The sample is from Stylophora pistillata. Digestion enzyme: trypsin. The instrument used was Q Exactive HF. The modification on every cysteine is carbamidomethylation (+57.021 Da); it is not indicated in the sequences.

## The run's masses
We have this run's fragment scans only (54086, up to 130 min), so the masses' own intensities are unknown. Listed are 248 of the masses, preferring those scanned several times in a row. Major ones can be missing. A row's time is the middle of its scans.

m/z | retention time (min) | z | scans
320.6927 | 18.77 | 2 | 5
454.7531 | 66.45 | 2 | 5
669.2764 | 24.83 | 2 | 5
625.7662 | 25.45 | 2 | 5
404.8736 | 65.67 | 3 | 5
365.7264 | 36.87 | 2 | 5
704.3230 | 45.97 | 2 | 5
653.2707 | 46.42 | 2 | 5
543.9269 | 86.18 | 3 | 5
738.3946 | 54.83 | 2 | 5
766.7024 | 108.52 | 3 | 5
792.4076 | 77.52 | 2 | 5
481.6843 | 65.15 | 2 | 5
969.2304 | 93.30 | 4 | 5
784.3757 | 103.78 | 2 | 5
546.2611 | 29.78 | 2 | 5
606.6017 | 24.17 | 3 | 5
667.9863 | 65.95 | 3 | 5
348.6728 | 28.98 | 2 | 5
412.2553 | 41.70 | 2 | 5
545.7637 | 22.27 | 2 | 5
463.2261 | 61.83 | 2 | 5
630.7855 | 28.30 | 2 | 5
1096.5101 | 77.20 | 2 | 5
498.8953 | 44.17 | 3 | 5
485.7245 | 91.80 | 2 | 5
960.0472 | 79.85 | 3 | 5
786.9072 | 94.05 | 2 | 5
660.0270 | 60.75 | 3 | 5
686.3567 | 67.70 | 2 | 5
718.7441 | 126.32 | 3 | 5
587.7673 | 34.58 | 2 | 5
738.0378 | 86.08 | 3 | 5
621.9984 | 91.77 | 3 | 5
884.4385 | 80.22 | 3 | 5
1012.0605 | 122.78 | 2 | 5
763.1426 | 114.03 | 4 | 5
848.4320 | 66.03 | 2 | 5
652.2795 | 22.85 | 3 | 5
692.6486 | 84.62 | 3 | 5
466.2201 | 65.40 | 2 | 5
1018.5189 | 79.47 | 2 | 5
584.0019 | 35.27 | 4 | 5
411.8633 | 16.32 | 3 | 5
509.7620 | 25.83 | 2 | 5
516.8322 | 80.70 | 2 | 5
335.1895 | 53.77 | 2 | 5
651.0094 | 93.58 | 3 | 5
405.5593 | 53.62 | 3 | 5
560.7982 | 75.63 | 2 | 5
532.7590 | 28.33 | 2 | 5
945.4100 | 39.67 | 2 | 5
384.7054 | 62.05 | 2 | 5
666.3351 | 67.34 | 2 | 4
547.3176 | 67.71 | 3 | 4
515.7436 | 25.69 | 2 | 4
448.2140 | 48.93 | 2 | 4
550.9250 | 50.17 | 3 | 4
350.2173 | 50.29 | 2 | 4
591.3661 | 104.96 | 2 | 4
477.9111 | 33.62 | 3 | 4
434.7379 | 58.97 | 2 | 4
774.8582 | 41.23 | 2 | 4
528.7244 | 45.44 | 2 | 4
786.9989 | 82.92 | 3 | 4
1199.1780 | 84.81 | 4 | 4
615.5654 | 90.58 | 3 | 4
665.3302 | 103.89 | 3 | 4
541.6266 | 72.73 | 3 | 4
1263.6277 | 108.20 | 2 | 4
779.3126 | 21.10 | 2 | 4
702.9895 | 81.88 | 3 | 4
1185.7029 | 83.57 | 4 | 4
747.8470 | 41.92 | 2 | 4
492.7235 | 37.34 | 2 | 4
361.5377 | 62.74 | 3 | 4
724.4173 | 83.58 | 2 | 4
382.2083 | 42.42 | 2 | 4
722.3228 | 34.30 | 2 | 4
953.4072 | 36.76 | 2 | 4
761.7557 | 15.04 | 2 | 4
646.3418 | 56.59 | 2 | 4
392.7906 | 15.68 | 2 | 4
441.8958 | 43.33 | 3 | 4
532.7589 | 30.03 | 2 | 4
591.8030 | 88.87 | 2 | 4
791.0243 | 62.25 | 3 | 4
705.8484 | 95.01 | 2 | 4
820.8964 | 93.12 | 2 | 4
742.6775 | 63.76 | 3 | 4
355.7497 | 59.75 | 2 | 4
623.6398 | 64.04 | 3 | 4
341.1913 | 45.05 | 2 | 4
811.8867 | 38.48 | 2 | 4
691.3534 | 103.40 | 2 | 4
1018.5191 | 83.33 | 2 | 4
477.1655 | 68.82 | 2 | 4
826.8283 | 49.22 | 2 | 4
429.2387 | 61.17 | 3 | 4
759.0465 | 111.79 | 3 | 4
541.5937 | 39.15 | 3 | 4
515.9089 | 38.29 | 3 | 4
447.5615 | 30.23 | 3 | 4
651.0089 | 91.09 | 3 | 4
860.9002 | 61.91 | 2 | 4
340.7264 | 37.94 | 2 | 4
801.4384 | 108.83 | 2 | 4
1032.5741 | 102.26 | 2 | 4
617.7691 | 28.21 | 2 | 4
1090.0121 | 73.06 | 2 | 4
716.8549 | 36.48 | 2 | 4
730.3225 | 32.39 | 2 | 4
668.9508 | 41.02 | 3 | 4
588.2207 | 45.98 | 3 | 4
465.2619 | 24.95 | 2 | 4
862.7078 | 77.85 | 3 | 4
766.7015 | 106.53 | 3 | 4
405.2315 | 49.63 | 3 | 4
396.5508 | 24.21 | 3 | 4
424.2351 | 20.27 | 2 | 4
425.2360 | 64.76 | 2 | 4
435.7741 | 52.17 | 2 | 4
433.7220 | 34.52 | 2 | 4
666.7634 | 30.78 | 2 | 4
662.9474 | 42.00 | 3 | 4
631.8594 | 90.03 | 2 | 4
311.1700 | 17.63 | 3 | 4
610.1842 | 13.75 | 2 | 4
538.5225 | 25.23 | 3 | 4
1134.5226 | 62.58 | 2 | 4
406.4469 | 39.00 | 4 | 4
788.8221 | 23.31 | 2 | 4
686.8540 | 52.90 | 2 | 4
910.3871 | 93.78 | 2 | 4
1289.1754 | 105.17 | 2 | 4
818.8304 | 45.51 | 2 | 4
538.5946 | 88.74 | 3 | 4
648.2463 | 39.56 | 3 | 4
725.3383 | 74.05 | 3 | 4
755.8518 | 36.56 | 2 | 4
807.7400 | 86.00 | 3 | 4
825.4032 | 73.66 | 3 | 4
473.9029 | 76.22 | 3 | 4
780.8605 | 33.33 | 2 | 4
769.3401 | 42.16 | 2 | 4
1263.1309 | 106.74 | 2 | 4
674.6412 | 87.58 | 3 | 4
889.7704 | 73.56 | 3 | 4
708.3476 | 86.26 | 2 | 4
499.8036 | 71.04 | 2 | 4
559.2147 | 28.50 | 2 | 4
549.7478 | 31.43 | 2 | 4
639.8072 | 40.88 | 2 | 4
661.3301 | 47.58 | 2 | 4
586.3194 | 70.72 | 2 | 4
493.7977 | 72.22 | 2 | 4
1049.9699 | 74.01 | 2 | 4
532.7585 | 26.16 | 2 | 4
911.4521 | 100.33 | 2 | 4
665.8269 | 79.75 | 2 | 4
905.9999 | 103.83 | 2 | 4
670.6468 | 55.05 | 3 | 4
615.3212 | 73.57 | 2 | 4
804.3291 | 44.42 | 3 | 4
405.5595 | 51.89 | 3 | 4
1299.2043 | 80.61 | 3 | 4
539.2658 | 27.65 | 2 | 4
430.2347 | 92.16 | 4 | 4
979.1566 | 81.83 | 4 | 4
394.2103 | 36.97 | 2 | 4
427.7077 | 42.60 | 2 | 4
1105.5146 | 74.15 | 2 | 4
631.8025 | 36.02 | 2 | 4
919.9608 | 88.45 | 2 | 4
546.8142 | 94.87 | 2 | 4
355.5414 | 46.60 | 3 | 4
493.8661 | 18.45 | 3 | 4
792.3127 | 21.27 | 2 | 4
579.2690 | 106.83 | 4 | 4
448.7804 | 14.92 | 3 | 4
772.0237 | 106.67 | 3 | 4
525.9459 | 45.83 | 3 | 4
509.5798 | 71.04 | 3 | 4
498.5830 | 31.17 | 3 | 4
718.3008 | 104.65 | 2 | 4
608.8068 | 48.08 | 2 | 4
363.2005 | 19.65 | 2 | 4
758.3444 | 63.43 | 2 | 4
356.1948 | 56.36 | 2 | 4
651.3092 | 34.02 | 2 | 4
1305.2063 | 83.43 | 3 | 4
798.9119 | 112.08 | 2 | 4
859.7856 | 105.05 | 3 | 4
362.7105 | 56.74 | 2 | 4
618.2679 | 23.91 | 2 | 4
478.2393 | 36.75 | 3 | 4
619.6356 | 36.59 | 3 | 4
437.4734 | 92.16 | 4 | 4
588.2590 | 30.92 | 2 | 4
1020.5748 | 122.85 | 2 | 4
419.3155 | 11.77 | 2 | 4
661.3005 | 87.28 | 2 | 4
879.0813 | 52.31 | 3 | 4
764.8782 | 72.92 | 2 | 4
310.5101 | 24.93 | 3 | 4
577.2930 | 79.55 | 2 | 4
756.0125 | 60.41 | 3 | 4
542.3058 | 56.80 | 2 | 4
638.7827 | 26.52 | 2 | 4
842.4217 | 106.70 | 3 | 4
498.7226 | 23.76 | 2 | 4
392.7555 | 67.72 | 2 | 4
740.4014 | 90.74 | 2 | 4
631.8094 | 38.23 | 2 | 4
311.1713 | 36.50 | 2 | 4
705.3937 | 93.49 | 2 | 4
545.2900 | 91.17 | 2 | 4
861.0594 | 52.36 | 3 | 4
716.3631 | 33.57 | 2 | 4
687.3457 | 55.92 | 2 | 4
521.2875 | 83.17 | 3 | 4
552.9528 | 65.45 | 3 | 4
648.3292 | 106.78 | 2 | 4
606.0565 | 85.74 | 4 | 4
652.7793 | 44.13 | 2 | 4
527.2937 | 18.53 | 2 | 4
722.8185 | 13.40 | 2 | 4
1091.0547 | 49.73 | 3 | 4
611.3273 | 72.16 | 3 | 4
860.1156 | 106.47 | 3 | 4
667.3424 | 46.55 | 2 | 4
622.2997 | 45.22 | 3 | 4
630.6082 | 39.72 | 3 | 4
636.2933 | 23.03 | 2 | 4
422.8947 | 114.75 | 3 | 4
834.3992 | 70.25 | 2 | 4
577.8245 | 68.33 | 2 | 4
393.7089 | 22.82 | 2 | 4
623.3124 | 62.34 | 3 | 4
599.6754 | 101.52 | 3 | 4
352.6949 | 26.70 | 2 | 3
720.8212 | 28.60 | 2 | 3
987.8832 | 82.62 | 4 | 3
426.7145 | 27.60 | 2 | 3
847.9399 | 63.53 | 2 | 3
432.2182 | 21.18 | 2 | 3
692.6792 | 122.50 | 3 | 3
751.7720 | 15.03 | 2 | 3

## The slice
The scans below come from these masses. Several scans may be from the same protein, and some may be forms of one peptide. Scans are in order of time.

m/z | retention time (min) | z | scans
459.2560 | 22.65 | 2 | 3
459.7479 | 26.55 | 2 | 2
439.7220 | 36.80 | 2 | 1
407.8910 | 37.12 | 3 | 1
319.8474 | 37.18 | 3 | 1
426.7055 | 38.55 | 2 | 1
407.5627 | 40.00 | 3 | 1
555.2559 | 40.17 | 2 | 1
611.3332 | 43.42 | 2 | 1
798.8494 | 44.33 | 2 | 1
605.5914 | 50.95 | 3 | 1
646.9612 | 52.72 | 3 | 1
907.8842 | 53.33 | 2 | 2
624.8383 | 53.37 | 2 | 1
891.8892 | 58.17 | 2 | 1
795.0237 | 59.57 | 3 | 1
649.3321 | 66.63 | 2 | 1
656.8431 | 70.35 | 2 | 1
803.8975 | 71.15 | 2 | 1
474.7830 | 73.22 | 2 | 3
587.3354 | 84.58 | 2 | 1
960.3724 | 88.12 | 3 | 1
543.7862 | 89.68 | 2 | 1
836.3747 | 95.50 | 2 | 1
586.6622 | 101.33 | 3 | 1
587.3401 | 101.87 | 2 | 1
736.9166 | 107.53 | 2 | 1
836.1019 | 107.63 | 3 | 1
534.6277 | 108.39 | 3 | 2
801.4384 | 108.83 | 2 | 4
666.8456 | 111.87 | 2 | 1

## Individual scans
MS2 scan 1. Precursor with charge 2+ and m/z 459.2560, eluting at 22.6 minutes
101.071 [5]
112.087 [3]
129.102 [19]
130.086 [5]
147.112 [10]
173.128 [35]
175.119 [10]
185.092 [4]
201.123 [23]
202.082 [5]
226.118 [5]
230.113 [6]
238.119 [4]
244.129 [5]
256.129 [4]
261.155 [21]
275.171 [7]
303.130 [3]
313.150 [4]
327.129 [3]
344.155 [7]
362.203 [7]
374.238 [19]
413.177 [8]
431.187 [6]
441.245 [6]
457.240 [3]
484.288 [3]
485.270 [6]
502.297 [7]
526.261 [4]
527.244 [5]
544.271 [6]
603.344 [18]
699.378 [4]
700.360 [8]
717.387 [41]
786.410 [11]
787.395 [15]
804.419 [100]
Assigned peaks: y1 147.112, y2 261.155, y3 374.238, y4 502.297, y5 603.344, y6 717.387, y7 804.419, b2 201.123, b5 544.271, y1-H2O 129.102, y1-NH3 130.086, y2-NH3 244.129, y4-H2O 484.288, y4-NH3 485.270, y6-H2O 699.378, y6-NH3 700.360, y7-H2O 786.410, y7-NH3 787.395, b5-H2O 526.261, b5-NH3 527.244, a2 173.128, int(SN) 202.082, int(TQ) 230.113, int(SNT) 303.130, int(NTQ) 344.155, int(SNTQ) 431.187, int(NTQL) 457.240, immonium Q 101.071
Plausible peptides:
1. ISNTQLNK, confident

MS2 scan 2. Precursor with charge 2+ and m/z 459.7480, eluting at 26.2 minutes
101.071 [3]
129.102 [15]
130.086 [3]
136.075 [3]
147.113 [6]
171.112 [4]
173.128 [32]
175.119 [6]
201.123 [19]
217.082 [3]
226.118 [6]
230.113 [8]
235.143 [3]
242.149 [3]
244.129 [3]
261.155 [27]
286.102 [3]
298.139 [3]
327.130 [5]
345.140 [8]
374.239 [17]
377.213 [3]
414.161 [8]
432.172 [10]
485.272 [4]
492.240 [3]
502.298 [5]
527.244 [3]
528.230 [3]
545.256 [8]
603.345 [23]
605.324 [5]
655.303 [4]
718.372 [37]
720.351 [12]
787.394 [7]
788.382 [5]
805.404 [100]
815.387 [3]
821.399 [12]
Compared with scan 1, the neutral mass is about 0.98 Da heavier. Shared peaks include scan 1's b2, y1, y2, y3, y4 and y5. Moved by the same mass: that scan's b5 to 545.256, y6 to 718.372, y7 to 805.404.
Assigned peaks: y1 147.113, y2 261.155, y3 374.239, y4 502.298, y5 603.345, y6 718.372, y7 805.404, b2 201.123, b5 545.256, y1-H2O 129.102, y1-NH3 130.086, y2-NH3 244.129, y4-NH3 485.272, y7-H2O 787.394, y7-NH3 788.382, b3-H2O 298.139, b5-H2O 527.244, b5-NH3 528.230, a2 173.128, int(N(deam)T) 217.082, int(TQ) 230.113, int(QL) 242.149, int(N(deam)TQ-H2O) 327.130, int(N(deam)TQ) 345.140, int(SN(deam)TQ) 432.172, immonium Q 101.071
Plausible peptides:
1. ISN(deam)TQLNK, confident

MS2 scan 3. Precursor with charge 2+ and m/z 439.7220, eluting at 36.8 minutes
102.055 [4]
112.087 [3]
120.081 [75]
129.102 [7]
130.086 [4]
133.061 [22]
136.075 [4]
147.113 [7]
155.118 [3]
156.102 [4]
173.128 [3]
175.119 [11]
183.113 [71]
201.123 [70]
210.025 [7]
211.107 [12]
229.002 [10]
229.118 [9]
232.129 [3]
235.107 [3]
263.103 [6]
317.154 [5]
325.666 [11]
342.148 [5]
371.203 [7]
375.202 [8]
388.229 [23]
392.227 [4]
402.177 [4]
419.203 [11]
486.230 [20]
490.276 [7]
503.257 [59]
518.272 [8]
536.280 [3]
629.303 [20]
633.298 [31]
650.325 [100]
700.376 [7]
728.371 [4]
Assigned peaks: y1 133.061, y2 232.129, y3 388.229, y4 503.257, y5 650.325, y5²⁺ 325.666, y6²⁺ 375.202, b2 229.118, y3-NH3 371.203, y4-NH3 486.230, y5-NH3 633.298, y5-NH3²⁺ 317.154, b2-H2O 211.107, b5-H2O 629.303, b6-H2O 728.371, a1 102.055, a2 201.123, int(FD-CO) 235.107, int(FD) 263.103, int(FDR) 419.203, int(VFDR) 518.272, immonium R-NH3 112.087, immonium F 120.081
Plausible peptides:
1. EVFDRVN, confident

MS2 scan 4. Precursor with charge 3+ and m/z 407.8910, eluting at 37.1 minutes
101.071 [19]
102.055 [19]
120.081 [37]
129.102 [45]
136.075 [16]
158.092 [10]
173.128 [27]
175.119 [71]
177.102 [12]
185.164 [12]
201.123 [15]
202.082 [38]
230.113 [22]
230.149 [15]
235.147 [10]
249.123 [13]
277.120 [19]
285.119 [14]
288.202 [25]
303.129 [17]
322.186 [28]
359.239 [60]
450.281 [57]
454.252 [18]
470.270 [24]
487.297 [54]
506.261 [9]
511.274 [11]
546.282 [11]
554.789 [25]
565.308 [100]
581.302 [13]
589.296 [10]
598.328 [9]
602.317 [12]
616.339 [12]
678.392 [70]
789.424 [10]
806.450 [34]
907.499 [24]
Compared with scan 1, this peptide measures about 304.15 Da heavier. Recurring here: scan 1's b2. Moved by the same mass: that scan's y2 to 565.308 (y4 here), y3 to 678.392 (y5 here), y4 to 806.450 (y6 here), y5 to 907.499 (y7 here).
Assigned peaks: y1 175.119, y2 322.186, y3 450.281, y4 565.308, y5 678.392, y6 806.450, y7 907.499, y7²⁺ 454.252, y8²⁺ 511.274, y9²⁺ 554.789, b2 201.123, y1-NH3 158.092, y6-NH3 789.424, y9-NH3²⁺ 546.282, a2 173.128, int(SN) 202.082, int(TQ) 230.113, int(SNT-H2O) 285.119, int(SNT) 303.129, immonium Q 101.071, immonium F 120.081
Plausible peptides:
1. ISNTQLN(deam)KFR, confident

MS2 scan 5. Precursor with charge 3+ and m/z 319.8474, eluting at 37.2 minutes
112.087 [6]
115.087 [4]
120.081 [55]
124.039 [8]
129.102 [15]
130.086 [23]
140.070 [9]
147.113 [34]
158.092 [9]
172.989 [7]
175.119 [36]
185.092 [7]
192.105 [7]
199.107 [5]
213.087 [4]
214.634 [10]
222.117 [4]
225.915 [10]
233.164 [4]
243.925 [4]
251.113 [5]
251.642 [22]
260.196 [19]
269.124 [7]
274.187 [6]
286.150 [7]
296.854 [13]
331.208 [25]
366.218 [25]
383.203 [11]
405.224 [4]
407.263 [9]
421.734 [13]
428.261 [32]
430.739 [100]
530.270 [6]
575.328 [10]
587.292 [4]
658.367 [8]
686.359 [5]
Assigned peaks: y1 175.119, y2 274.187, y3 331.208, y4 428.261, y4²⁺ 214.634, y5 575.328, y6²⁺ 366.218, y7²⁺ 430.739, b3 383.203, b3²⁺ 192.105, b4 530.270, y1-NH3 158.092, y7-H2O²⁺ 421.734, a2 199.107, int(ER) 286.150, immonium R-NH3 112.087, immonium F 120.081
Plausible peptides:
1. PERFPGVR, confident

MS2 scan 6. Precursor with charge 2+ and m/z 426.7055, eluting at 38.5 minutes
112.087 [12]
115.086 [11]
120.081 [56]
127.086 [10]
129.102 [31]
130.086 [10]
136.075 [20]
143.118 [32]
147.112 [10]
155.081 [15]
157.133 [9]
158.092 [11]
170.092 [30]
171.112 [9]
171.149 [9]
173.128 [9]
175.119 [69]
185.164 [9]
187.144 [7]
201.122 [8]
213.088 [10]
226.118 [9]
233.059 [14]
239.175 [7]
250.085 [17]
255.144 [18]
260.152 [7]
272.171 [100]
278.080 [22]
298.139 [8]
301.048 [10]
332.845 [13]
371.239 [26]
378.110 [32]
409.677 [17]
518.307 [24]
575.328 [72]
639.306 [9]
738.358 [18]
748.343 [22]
Assigned peaks: y1 175.119, y2 272.171, y3 371.239, y4 518.307, y5 575.328, y6 738.358, b2 278.080, y1-NH3 158.092, y2-NH3 255.144, a2 250.085, immonium R-NH3 112.087, immonium F 120.081
Plausible peptides:
1. NM(diox)GFVPR, probable

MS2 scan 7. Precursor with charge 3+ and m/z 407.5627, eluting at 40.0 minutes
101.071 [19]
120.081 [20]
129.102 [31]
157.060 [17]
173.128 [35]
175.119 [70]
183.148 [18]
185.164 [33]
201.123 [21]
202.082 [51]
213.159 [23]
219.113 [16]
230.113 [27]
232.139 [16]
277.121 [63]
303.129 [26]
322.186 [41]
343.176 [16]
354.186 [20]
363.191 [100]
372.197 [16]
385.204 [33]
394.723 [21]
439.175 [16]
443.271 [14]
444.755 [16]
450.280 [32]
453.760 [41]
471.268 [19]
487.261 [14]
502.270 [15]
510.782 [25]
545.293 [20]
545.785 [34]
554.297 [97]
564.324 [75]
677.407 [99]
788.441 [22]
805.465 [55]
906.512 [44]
Compared with scan 4, this peptide measures about 0.98 Da lighter. The peaks in common include scan 4's b2, y1, y2 and y3. Shifted by that mass, divided by the ion's charge: that scan's y4 to 564.324, y5 to 677.407, y6 to 805.465, y7 to 906.512, y7²⁺ to 453.760.
Assigned peaks: y1 175.119, y2 322.186, y3 450.280, y4 564.324, y5 677.407, y6 805.465, y7 906.512, y7²⁺ 453.760, y8²⁺ 510.782, y9²⁺ 554.297, b2 201.123, y6-NH3 788.441, y6-NH3²⁺ 394.723, y7-H2O²⁺ 444.755, y8-NH3²⁺ 502.270, y9-H2O²⁺ 545.293, y9-NH3²⁺ 545.785, a2 173.128, int(SN) 202.082, int(TQ) 230.113, int(SNT) 303.129, immonium Q 101.071, immonium F 120.081
Plausible peptides:
1. ISNTQLNKFR, confident

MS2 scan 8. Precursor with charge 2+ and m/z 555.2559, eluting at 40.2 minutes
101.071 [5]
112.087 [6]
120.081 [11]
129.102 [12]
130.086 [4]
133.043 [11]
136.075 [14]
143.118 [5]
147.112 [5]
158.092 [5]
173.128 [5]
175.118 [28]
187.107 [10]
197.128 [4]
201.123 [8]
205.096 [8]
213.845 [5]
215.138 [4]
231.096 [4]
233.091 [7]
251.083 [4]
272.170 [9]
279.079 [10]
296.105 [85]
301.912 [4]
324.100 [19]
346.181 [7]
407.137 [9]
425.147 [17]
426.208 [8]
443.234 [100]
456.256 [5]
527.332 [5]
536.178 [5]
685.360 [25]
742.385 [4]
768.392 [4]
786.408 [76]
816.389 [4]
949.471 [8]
Assigned peaks: y1 175.118, y4 346.181, y5 443.234, y7 685.360, y8 786.408, y9 949.471, b2 324.100, b3 425.147, y1-NH3 158.092, y5-NH3 426.208, y8-H2O 768.392, b3-H2O 407.137, b4-H2O 536.178, a1 133.043, a2 296.105, int(TE) 231.096, immonium R-NH3 112.087, immonium Y 136.075
Plausible peptides:
1. CYTEIPGGGR, confident

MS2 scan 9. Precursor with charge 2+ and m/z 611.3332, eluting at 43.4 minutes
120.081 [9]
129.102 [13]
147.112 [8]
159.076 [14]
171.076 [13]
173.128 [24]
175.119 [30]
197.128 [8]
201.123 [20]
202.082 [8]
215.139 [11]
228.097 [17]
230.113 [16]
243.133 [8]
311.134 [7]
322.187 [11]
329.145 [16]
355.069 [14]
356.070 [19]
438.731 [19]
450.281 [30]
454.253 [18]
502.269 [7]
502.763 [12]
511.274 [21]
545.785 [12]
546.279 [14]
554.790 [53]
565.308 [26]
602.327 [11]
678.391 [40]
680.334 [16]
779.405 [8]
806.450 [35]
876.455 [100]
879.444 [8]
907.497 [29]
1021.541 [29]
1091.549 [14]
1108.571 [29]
Same neutral mass as scan 4, in a different charge state, but 6 min later. The peaks in common include that scan's y3, y4, y5, y6, y7, y7²⁺, y8²⁺ and y9²⁺.
Assigned peaks: y1 175.119, y2 322.187, y3 450.281, y4 565.308, y5 678.391, y6 806.450, y7 907.497, y7²⁺ 454.253, y8 1021.541, y8²⁺ 511.274, y9 1108.571, y9²⁺ 554.790, b2 201.123, y8-H2O²⁺ 502.269, y8-NH3²⁺ 502.763, y9-NH3 1091.549, y9-H2O²⁺ 545.785, y9-NH3²⁺ 546.279, a2 173.128, prec-H2O²⁺ 602.327, int(SN) 202.082, int(TQ) 230.113, immonium F 120.081
Plausible peptides:
1. ISNTQLN(deam)KFR, confident

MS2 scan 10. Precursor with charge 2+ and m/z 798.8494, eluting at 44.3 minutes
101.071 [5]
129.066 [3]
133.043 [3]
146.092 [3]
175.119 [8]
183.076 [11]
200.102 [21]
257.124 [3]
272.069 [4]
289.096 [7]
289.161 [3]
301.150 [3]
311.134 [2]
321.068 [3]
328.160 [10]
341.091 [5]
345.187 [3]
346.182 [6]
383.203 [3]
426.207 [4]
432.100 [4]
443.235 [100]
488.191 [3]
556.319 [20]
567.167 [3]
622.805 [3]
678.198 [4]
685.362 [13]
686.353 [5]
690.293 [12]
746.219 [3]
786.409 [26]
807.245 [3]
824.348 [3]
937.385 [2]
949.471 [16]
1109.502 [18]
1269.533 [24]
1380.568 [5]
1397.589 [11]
Relative to scan 8, this peptide measures about 487.19 Da heavier. The peaks in common include scan 8's y1, y4, y5, y7, y8 and y9.
Assigned peaks: y1 175.119, y3 289.161, y4 346.182, y5 443.235, y6 556.319, y7 685.362, y8 786.409, y9 949.471, y10 1109.502, y11 1269.533, y12 1397.589, b2 200.102, b3 328.160, b4 488.191, y5-NH3 426.207, y12-NH3 1380.568, y12-H2O²⁺ 690.293, b2-NH3 183.076, b3-NH3 311.134, int(QQ) 257.124, int(QC) 289.096, int(CC) 321.068, immonium Q 101.071, immonium C(cam) 133.043
Plausible peptides:
1. AQQCCYTEIPGGGR, confident

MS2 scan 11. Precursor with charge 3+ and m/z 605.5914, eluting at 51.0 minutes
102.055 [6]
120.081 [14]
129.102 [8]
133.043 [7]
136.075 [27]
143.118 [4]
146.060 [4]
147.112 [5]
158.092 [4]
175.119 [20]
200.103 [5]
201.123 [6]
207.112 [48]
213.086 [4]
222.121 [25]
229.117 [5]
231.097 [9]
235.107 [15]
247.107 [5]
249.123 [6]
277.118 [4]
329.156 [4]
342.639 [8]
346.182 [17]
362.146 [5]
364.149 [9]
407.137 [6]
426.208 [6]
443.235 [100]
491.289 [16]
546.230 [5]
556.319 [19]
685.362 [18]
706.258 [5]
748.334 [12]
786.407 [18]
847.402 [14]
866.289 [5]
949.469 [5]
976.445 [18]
Against scan 10, the neutral mass is about 218.07 Da heavier. The peaks in common include that scan's y1, y4, y5, y6, y7, y8 and y9. Shifted by that mass: that scan's b3 to 546.230 (b4 here), b4 to 706.258 (b5 here).
Assigned peaks: y1 175.119, y4 346.182, y5 443.235, y5²⁺ 222.121, y6 556.319, y7 685.362, y8 786.407, y9 949.469, b4 546.230, b5 706.258, b6 866.289, y1-NH3 158.092, y4-NH3 329.156, y5-NH3 426.208, int(AQ) 200.103, int(TE-H2O) 213.086, int(TE) 231.097, immonium E 102.055, immonium C(cam) 133.043, immonium Y 136.075
Plausible peptides:
1. W(diox)AQQCCYTEIPGGGR, probable

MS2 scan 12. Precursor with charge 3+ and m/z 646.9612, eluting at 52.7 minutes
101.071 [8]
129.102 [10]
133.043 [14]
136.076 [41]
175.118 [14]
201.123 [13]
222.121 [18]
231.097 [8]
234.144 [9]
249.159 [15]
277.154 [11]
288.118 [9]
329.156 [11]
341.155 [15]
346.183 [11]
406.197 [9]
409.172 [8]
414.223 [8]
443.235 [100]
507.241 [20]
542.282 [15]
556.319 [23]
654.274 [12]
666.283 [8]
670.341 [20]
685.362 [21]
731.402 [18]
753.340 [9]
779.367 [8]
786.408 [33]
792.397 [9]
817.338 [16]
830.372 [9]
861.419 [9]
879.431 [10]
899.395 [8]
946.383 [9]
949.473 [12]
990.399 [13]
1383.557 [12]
Compared with scan 10, the neutral mass is about 342.18 Da heavier. Recurring here: that scan's y1, y4, y5, y6, y7, y8 and y9. Moved by the same mass: that scan's b2 to 542.282 (b4 here), b3 to 670.341 (b5 here), b4 to 830.372 (b6 here).
Assigned peaks: y1 175.118, y4 346.183, y5 443.235, y5²⁺ 222.121, y6 556.319, y7 685.362, y8 786.408, y9 949.473, b3 414.223, b4 542.282, b5 670.341, b6 830.372, b7 990.399, b10 1383.557, y4-NH3 329.156, b13-NH3²⁺ 817.338, int(TE) 231.097, int(YTEI) 507.241, immonium Q 101.071, immonium C(cam) 133.043, immonium Y 136.076
Plausible peptides:
1. RWAQQCCYTEIPGGGR, confident

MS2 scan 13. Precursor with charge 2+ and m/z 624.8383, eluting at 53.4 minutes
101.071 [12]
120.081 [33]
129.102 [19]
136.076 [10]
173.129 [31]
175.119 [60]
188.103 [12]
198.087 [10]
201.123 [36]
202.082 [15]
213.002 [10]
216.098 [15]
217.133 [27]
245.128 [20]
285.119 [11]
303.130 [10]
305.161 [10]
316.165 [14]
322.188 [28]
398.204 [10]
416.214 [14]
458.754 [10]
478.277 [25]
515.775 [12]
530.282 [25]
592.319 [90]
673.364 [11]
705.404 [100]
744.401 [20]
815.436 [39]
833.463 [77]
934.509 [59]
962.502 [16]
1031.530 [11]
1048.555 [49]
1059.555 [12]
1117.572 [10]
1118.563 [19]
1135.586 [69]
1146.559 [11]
Compared with scan 7, the neutral mass is about 28.00 Da heavier. Shared peaks include that scan's b2, y1 and y2. Shifted by that mass: that scan's y3 to 478.277, y4 to 592.319, y5 to 705.404, y6 to 833.463, y7 to 934.509.
Assigned peaks: y1 175.119, y2 322.188, y3 478.277, y4 592.319, y5 705.404, y6 833.463, y7 934.509, y8 1048.555, y9 1135.586, b2 201.123, b4 416.214, y2-NH3 305.161, y7-H2O²⁺ 458.754, y8-NH3 1031.530, y8-H2O²⁺ 515.775, y9-H2O 1117.572, y9-NH3 1118.563, b4-H2O 398.204, a2 173.129, int(NT-CO) 188.103, int(NT-H2O) 198.087, int(SN) 202.082, int(NT) 216.098, int(SNT-H2O) 285.119, int(SNT) 303.130, immonium Q 101.071, immonium F 120.081
Plausible peptides:
1. ISNTQLNK(fo)FR, probable

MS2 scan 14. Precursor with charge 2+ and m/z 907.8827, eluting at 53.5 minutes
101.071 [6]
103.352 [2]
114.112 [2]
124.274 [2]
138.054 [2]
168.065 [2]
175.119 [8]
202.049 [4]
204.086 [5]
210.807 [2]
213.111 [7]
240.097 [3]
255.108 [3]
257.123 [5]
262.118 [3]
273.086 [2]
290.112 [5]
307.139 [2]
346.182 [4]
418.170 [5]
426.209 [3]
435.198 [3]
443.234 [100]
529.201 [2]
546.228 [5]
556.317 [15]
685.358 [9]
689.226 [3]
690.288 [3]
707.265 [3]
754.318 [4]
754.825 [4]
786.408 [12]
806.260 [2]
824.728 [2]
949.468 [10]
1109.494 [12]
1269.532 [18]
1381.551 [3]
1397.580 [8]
Same neutral mass as scan 11, at another charge, but 3 min later. The peaks in common include that scan's b4, y1, y4, y5, y6, y7, y8 and y9.
Assigned peaks: y1 175.119, y4 346.182, y5 443.234, y6 556.317, y7 685.358, y8 786.408, y9 949.468, y10 1109.494, y11 1269.532, y12 1397.580, b2 290.112, b3 418.170, b4 546.228, y5-NH3 426.209, y12-H2O²⁺ 690.288, y13-H2O²⁺ 754.318, b4-NH3 529.201, b5-NH3 689.226, a2 262.118, int(QQ) 257.123, immonium Q 101.071, y13-H2O²⁺ iso1 754.825
Plausible peptides:
1. W(diox)AQQCCYTEIPGGGR, probable

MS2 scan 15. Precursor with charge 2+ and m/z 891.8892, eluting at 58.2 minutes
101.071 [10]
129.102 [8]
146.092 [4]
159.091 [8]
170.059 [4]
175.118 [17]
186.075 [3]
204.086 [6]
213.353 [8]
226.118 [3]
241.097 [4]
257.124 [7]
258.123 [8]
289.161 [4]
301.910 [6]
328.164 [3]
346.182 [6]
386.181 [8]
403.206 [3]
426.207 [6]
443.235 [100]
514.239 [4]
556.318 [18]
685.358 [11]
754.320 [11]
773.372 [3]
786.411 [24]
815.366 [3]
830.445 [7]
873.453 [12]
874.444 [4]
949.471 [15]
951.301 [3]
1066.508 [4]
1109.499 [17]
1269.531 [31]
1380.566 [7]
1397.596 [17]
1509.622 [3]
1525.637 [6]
Compared with scan 14, the neutral mass is about 31.99 Da lighter. The peaks in common include that scan's y5, y6, y7, y8, y9, y10, y11 and y12. Shifted by that mass: scan 14's b2 to 258.123, b3 to 386.181, b4 to 514.239.
Assigned peaks: y1 175.118, y3 289.161, y4 346.182, y5 443.235, y6 556.318, y7 685.358, y8 786.411, y9 949.471, y10 1109.499, y11 1269.531, y12 1397.596, y13 1525.637, b2 258.123, b3 386.181, b4 514.239, y5-NH3 426.207, y12-NH3 1380.566, y13-H2O²⁺ 754.320, int(QQ) 257.124, immonium Q 101.071, immonium W 159.091
Plausible peptides:
1. WAQQCCYTEIPGGGR, confident

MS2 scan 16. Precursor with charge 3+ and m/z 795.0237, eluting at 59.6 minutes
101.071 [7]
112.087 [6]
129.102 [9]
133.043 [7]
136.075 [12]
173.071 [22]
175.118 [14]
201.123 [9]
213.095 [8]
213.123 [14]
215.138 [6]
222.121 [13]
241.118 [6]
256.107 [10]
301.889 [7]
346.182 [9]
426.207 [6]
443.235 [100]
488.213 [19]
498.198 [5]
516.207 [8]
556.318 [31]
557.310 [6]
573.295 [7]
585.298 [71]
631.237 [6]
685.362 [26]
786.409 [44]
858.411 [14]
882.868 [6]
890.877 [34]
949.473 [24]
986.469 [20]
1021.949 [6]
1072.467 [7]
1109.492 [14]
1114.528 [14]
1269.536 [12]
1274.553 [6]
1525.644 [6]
Against scan 12, the neutral mass is about 444.19 Da heavier. Recurring here: that scan's y1, y4, y5, y5²⁺, y6, y7, y8 and y9. Moved by the same mass: scan 12's b3 to 858.411 (b7 here), b4 to 986.469 (b8 here), b5 to 1114.528 (b9 here), b6 to 1274.553 (b10 here).
Assigned peaks: y1 175.118, y4 346.182, y5 443.235, y5²⁺ 222.121, y6 556.318, y7 685.362, y8 786.409, y9 949.473, y10 1109.492, y11 1269.536, y13 1525.644, b7 858.411, b8 986.469, b9 1114.528, b10 1274.553, y5-NH3 426.207, a2 201.123, int(LT) 215.138, immonium Q 101.071, immonium R-NH3 112.087, immonium C(cam) 133.043, immonium Y 136.075
Plausible peptides:
1. DLTN(deam)RWAQQCCYTEIPGGGR, probable

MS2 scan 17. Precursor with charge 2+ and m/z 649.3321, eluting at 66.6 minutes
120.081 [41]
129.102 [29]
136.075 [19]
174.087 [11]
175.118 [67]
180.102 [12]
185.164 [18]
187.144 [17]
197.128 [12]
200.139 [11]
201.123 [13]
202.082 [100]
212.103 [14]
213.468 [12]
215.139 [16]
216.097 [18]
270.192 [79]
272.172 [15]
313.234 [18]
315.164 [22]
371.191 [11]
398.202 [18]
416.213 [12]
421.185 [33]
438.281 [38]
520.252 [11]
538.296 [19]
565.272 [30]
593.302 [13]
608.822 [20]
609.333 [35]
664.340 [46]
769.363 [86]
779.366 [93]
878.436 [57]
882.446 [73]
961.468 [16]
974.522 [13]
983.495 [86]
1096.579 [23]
Assigned peaks: y1 175.118, y4 538.296, y5 609.333, y6 769.363, y7 882.446, y8 983.495, y9 1096.579, b2 202.082, b3 315.164, b4 416.213, b4-H2O 398.202, a2 174.087, int(LT-CO) 187.144, int(LT-H2O) 197.128, int(TV) 201.123, int(LT) 215.139, immonium Y 136.075
Plausible peptides:
1. SNLTLCAYTVR, confident

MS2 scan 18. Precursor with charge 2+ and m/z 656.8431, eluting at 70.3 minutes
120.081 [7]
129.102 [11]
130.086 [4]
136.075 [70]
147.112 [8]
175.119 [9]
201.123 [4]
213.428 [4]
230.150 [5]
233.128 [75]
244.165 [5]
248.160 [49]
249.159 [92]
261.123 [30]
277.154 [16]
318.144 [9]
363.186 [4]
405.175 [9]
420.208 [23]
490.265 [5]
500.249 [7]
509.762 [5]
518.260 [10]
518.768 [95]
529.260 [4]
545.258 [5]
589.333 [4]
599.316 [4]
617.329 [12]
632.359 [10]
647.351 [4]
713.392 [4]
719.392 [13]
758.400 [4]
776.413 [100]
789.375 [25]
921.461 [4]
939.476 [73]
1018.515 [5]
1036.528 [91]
Assigned peaks: y1 147.112, y2 248.160, y3 363.186, y4 420.208, y6 632.359, y7 719.392, y8 776.413, y9 939.476, y10 1036.528, y10²⁺ 518.768, b2 277.154, y1-H2O 129.102, y1-NH3 130.086, y2-H2O 230.150, y8-H2O 758.400, y9-H2O 921.461, y10-H2O 1018.515, y10-H2O²⁺ 509.762, a2 249.159, int(SL) 201.123, int(YP-CO) 233.128, int(YP) 261.123, int(PYG) 318.144, int(PYGS) 405.175, int(PYGSL) 518.260, int(PYGSLV) 617.329, immonium Y 136.075
Plausible peptides:
1. LYPYGSLVGDTK, confident

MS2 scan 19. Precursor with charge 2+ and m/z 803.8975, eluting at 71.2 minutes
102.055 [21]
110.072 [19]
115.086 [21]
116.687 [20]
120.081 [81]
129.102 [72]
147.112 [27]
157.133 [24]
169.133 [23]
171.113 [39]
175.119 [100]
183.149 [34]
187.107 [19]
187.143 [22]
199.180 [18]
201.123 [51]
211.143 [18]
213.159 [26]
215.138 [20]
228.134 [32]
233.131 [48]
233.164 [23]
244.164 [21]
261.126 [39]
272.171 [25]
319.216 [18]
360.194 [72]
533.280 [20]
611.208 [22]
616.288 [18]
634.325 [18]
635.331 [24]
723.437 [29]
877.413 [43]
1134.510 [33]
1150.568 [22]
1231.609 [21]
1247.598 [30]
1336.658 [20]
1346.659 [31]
Assigned peaks: y1 175.119, y4 533.280, y5 634.325, y8 877.413, y10 1134.510, y11 1247.598, y12 1346.659, b2 261.126, b3 360.194, a2 233.131, int(IV) 213.159, immonium E 102.055, immonium F 120.081
Plausible peptides:
1. M(ox)IVIEQAGDTPFNR, probable

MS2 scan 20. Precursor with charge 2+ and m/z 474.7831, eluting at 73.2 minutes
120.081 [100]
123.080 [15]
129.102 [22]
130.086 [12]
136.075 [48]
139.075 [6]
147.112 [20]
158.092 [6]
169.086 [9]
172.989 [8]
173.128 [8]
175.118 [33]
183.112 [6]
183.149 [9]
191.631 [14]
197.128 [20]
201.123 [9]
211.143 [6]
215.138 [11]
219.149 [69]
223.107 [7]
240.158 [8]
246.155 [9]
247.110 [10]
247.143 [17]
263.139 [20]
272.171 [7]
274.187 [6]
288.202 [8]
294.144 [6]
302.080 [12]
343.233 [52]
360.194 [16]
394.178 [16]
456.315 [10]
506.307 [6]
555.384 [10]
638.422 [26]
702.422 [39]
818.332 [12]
Assigned peaks: y1 147.112, y3 343.233, y4 456.315, y5 555.384, y6 702.422, b2 247.143, b3 394.178, y1-H2O 129.102, y1-NH3 130.086, y6-CH4SO 638.422, a2 219.149, int(LP-CO) 183.149, int(PV) 197.128, int(LP) 211.143, int(VM(ox)) 247.110, int(M(ox)VL) 360.194, immonium F 120.081
Plausible peptides:
1. FVM(ox)VLPVK, confident

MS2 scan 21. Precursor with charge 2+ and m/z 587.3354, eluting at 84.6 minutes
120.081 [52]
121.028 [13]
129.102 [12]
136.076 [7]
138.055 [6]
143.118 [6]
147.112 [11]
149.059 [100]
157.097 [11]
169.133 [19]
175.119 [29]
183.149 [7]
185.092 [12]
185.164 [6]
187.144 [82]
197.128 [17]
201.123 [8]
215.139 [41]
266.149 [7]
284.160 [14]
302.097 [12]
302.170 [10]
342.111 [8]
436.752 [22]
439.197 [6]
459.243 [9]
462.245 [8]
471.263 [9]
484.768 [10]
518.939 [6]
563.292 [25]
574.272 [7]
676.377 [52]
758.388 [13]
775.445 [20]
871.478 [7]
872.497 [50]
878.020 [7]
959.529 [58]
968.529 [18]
Assigned peaks: y1 175.119, y3 462.245, y4 563.292, y5 676.377, y6 775.445, y7 872.497, y7²⁺ 436.752, y8 959.529, b2 215.139, b3 302.170, y8-H2O²⁺ 471.263, b2-H2O 197.128, b3-H2O 284.160, a2 187.144, int(SP-CO) 157.097, int(SP) 185.092, int(LS) 201.123
Plausible peptides:
1. TLSPVLTTWR, confident

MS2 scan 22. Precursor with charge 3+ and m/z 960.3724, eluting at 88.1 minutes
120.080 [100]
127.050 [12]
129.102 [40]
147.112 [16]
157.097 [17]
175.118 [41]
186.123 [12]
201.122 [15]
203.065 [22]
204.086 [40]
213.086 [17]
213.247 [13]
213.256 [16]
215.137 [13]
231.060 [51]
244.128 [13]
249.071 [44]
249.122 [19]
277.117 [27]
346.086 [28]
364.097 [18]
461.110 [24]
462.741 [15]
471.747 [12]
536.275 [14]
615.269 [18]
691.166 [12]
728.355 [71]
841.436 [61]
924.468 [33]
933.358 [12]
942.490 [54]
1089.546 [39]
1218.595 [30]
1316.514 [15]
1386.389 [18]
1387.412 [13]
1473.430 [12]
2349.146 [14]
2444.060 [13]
Assigned peaks: none made
Plausible peptides: no peptide assigned

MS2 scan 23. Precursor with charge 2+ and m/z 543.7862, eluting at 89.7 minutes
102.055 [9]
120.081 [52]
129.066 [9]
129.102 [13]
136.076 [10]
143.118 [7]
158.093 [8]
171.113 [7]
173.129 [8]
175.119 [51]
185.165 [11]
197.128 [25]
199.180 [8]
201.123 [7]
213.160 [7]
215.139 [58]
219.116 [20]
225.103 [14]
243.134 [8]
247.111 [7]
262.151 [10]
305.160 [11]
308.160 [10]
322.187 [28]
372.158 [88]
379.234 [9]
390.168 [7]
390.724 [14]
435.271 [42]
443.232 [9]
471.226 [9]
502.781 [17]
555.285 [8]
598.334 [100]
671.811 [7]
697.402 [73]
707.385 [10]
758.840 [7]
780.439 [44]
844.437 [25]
Assigned peaks: none made
Plausible peptides: no confident match

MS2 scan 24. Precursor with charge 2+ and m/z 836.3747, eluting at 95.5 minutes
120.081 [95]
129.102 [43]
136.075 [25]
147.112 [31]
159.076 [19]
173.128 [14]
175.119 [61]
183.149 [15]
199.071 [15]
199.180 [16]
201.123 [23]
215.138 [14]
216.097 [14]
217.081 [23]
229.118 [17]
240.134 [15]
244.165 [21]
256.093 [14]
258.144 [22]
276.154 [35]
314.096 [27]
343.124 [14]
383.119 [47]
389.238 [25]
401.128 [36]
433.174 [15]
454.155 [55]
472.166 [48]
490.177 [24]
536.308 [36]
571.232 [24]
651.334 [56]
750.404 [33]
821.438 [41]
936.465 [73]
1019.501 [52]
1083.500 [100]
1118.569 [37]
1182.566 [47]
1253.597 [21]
Assigned peaks: y1 147.112, y2 276.154, y3 389.238, y4 536.308, y5 651.334, y6 750.404, y7 821.438, y8 936.465, y9 1083.500, y10 1182.566, y11 1253.597, b2 217.081, b5 490.177, y1-H2O 129.102, y2-H2O 258.144, y9-CH4SO 1019.501, y10-CH4SO 1118.569, b2-H2O 199.071, b3-H2O 314.096, b4-H2O 401.128, b5-H2O 472.166, b6-H2O 571.232, int(SA) 159.076, int(AVM(ox)D) 433.174, immonium F 120.081
Plausible peptides:
1. ESDSAVM(ox)DAVDFLEK, confident

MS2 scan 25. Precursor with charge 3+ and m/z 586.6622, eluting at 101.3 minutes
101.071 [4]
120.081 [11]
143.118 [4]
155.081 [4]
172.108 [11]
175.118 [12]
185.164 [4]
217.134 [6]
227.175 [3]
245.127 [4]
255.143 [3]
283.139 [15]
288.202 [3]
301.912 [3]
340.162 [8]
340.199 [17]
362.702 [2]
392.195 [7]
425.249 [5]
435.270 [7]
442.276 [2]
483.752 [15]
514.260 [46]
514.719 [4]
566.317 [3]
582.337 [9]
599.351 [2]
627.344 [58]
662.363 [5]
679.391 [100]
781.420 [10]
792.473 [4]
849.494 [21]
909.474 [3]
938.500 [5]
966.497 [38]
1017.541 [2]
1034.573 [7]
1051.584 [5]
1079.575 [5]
Assigned peaks: y1 175.118, y2 288.202, y3 435.270, y4 582.337, y5 679.391, y5²⁺ 340.199, y6 792.473, y7 849.494, y7²⁺ 425.249, y9 1034.573, y10²⁺ 566.317, b4 514.260, b5 627.344, b6²⁺ 362.702, b7 781.420, b8 909.474, b9 966.497, b9²⁺ 483.752, b10 1079.575, y9-NH3 1017.541, a5 599.351, a9 938.500, a10 1051.584, int(PG) 155.081, int(PF-CO) 217.134, int(PF) 245.127, int(PGQ) 283.139, int(PGQG) 340.162, int(PFF) 392.195, immonium Q 101.071, immonium F 120.081
Plausible peptides:
1. REIDIPGQGLPFFLR, confident

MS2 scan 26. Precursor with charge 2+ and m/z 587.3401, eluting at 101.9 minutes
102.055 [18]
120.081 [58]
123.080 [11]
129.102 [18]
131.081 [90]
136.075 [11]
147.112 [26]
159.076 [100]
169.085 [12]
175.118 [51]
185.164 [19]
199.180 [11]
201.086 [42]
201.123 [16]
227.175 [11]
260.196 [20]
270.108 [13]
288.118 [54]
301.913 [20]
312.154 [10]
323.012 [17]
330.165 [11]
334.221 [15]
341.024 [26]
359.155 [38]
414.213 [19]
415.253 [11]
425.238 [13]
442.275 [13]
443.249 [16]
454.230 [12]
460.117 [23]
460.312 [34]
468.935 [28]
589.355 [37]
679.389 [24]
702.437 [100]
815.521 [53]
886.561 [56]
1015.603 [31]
Assigned peaks: y1 147.112, y2 260.196, y4 460.312, y5 589.355, y6 702.437, y7 815.521, y8 886.561, y9 1015.603, b2 159.076, b3 288.118, b4 359.155, y1-H2O 129.102, b3-H2O 270.108, b5-H2O 454.230, a2 131.081, int(IL-CO) 199.180, int(AE) 201.086, int(SL) 201.123, int(IL) 227.175, int(LES-H2O) 312.154, int(LES) 330.165, int(ILES) 443.249, immonium E 102.055
Plausible peptides:
1. SAEAILESLIK, confident

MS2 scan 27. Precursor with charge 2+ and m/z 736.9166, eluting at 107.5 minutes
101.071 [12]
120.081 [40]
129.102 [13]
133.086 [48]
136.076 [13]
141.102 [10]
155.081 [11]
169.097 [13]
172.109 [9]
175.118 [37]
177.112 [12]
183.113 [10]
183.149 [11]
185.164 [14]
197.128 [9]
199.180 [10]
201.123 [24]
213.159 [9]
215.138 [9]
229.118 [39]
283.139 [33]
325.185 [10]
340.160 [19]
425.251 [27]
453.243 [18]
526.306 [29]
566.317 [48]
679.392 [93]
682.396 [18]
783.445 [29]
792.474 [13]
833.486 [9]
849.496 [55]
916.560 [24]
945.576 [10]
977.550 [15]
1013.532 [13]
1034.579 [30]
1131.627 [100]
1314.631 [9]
Compared with scan 25, the neutral mass is about 285.15 Da lighter. Recurring here: scan 25's y1, y5, y6, y7, y7²⁺, y9 and y10²⁺. Moved by the same mass: scan 25's b4 to 229.118 (b2 here).
Assigned peaks: y1 175.118, y5 679.392, y6 792.474, y7 849.496, y7²⁺ 425.251, y8 977.550, y9 1034.579, y10 1131.627, y10²⁺ 566.317, b2 229.118, a2 201.123, int(PG) 155.081, int(PGQ) 283.139, int(PGQG) 340.160, int(PGQGL) 453.243, immonium Q 101.071, immonium F 120.081
Plausible peptides:
1. IDIPGQGLPFFLR, confident

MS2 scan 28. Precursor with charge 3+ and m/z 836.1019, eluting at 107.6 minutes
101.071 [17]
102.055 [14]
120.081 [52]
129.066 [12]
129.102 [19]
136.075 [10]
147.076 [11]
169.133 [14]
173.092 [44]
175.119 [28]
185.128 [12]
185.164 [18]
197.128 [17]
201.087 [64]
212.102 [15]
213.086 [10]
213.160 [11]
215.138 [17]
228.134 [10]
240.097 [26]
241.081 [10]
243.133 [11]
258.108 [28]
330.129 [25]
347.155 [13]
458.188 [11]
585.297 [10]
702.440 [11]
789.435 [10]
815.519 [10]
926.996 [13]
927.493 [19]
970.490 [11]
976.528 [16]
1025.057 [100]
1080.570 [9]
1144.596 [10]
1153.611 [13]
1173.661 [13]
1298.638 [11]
Assigned peaks: y6 702.440, y7 815.519, y11 1173.661, y17²⁺ 926.996, y18²⁺ 976.528, y19²⁺ 1025.057, y21²⁺ 1153.611, b2 201.087, b3 330.129, b4 458.188, y1-H2O 129.102, y20-NH3²⁺ 1080.570, y21-H2O²⁺ 1144.596, a2 173.092, int(PV-CO) 169.133, int(AI) 185.128, int(PV) 197.128, int(LE-CO) 215.138, int(EQ-H2O) 240.097, int(LE) 243.133, int(EQ) 258.108, immonium Q 101.071, immonium E 102.055, immonium F 120.081, y17²⁺ iso1 927.493
Plausible peptides:
1. AEEQPVFETSSKSAEAILESLIK, probable

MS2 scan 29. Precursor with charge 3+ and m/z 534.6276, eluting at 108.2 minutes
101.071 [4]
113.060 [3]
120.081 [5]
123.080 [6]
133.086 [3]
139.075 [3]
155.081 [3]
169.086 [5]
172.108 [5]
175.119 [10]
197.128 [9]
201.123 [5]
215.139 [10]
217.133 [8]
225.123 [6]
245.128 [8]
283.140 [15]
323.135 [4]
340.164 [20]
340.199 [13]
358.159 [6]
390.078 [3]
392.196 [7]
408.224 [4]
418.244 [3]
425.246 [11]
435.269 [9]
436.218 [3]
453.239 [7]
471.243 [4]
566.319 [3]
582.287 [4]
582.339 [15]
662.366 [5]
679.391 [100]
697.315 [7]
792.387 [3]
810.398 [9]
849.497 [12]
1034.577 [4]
Compared with scan 27, the neutral mass is about 129.04 Da heavier. The peaks in common include scan 27's y1, y5, y7, y9 and y10²⁺. Shifted by that mass: that scan's b2 to 358.159 (b3 here).
Assigned peaks: y1 175.119, y3 435.269, y4 582.339, y5 679.391, y5²⁺ 340.199, y7 849.497, y9 1034.577, y10²⁺ 566.319, b3 358.159, b4 471.243, b8 810.398, y3-NH3 418.244, y5-NH3 662.366, b2-H2O 225.123, b8-H2O 792.387, a2 215.139, int(PG) 155.081, int(PF-CO) 217.133, int(PF) 245.128, int(PGQ) 283.140, int(PFF) 392.196, int(FFL) 408.224, immonium Q 101.071, immonium F 120.081
Plausible peptides:
1. EIDIPGQGLPFFLR, confident

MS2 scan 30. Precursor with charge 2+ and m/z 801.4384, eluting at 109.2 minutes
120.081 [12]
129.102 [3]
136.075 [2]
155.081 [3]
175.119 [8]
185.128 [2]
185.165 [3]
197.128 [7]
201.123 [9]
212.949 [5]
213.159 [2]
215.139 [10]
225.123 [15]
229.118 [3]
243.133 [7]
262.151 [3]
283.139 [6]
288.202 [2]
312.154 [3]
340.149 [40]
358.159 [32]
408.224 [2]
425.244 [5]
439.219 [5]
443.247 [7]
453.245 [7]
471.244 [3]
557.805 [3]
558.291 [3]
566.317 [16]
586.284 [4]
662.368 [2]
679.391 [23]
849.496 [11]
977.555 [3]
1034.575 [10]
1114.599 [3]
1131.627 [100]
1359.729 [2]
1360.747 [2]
The same neutral mass as scan 29, at another charge. Shared peaks include that scan's b3, b4, y1, y5, y7, y9 and y10²⁺.
Assigned peaks: y1 175.119, y2 288.202, y5 679.391, y7 849.496, y8 977.555, y9 1034.575, y10 1131.627, y10²⁺ 566.317, y12 1359.729, b2 243.133, b3 358.159, b4 471.244, y5-NH3 662.368, y10-NH3 1114.599, y10-NH3²⁺ 557.805, b2-H2O 225.123, b3-H2O 340.149, a2 215.139, a4 443.247, int(PG) 155.081, int(ID-CO) 201.123, int(ID) 229.118, int(PGQ) 283.139, int(FFL) 408.224, int(PGQGL) 453.245, immonium F 120.081
Plausible peptides:
1. EIDIPGQGLPFFLR, confident

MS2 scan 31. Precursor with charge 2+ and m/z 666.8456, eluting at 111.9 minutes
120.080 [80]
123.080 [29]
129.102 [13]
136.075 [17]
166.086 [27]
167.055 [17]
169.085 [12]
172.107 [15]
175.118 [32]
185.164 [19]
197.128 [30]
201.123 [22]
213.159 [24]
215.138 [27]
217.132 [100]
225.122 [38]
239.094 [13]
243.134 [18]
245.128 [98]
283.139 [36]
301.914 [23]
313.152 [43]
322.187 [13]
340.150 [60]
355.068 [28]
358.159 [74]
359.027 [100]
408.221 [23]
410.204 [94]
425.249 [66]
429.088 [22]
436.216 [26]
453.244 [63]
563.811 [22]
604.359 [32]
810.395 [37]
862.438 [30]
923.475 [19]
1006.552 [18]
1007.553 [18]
Compared with scan 29, this peptide measures about 269.18 Da lighter. Recurring here: that scan's b3 and b8. Shifted by that mass: that scan's y3 to 166.086 (y1 here), y4 to 313.152 (y2 here), y5 to 410.204 (y3 here).
Assigned peaks: y1 166.086, y2 313.152, y3 410.204, y8 862.438, b2 243.134, b3 358.159, b8 810.395, b9 923.475, b2-H2O 225.122, b3-H2O 340.150, a2 215.138, int(PGQ) 283.139, int(PGQGL) 453.244, immonium F 120.080
Plausible peptides:
1. EIDIPGQGLPFF, confident

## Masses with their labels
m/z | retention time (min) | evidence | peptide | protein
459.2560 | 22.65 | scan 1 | ISNTQLNK | MUC4
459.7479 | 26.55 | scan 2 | ISN(deam)TQLNK | MUC4
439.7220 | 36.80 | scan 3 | EVFDRVN | MUC4
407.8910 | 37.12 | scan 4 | ISNTQLN(deam)KFR | MUC4
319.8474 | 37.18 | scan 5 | PERFPGVR | MUC4
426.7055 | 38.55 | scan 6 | NM(diox)GFVPR | Apolipophorin (A0A2B4RUI0)
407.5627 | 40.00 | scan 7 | ISNTQLNKFR | MUC4
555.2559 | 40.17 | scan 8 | CYTEIPGGGR | MUC4
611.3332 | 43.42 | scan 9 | ISNTQLN(deam)KFR | MUC4
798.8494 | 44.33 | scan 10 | AQQCCYTEIPGGGR | MUC4
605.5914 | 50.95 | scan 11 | W(diox)AQQCCYTEIPGGGR | MUC4
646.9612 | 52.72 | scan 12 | RWAQQCCYTEIPGGGR | MUC4
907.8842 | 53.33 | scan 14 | W(diox)AQQCCYTEIPGGGR | MUC4
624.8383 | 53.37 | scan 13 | ISNTQLNK(fo)FR | MUC4
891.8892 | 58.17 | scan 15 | WAQQCCYTEIPGGGR | MUC4
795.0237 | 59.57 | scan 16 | DLTN(deam)RWAQQCCYTEIPGGGR | MUC4
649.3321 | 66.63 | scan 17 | SNLTLCAYTVR | MUC4
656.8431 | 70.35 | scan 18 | LYPYGSLVGDTK | MUC4
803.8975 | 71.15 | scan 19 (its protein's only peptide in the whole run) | M(ox)IVIEQAGDTPFNR | B4GALT5 (rests on one peptide)
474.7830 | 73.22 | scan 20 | FVM(ox)VLPVK | Apolipophorin (A0A2B4RUI0)
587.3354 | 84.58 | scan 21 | TLSPVLTTWR | Apolipophorin (A0A2B4RUI0)
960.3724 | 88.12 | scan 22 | not assigned | -
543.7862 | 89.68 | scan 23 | not assigned | -
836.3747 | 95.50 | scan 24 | ESDSAVM(ox)DAVDFLEK | Apolipophorin (A0A2B4RUI0)
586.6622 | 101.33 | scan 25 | REIDIPGQGLPFFLR | MUC4
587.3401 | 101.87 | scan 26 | SAEAILESLIK | Apolipophorin (A0A2B4RUI0)
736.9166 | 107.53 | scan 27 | IDIPGQGLPFFLR | MUC4
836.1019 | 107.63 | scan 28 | AEEQPVFETSSKSAEAILESLIK | Apolipophorin (A0A2B4RUI0)
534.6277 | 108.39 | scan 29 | EIDIPGQGLPFFLR | MUC4
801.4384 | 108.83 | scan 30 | EIDIPGQGLPFFLR | MUC4
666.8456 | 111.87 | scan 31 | EIDIPGQGLPFF | MUC4

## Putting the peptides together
- Scans 1, 2, 3, 4, 5, 7, 8, 9, 10, 11, 12, 13, 14, 15, 16, 17, 18, 25, 27, 29, 30 and 31: 15 peptides of Mucin-4 (MUC4, A0A2B4RR96). These scans cover residues 2115-2126, 2138-2152, 2176-2183, 2239-2245, 2328-2358 and 3314-3323 of its 3579 residues.
- Scans 6, 20, 21, 24, 26 and 28: 6 peptides of Apolipophorin (2, A0A2B4RUI0). These scans cover residues 125-132, 299-321, 469-483, 2395-2404 and 2791-2797 of its 2976 residues.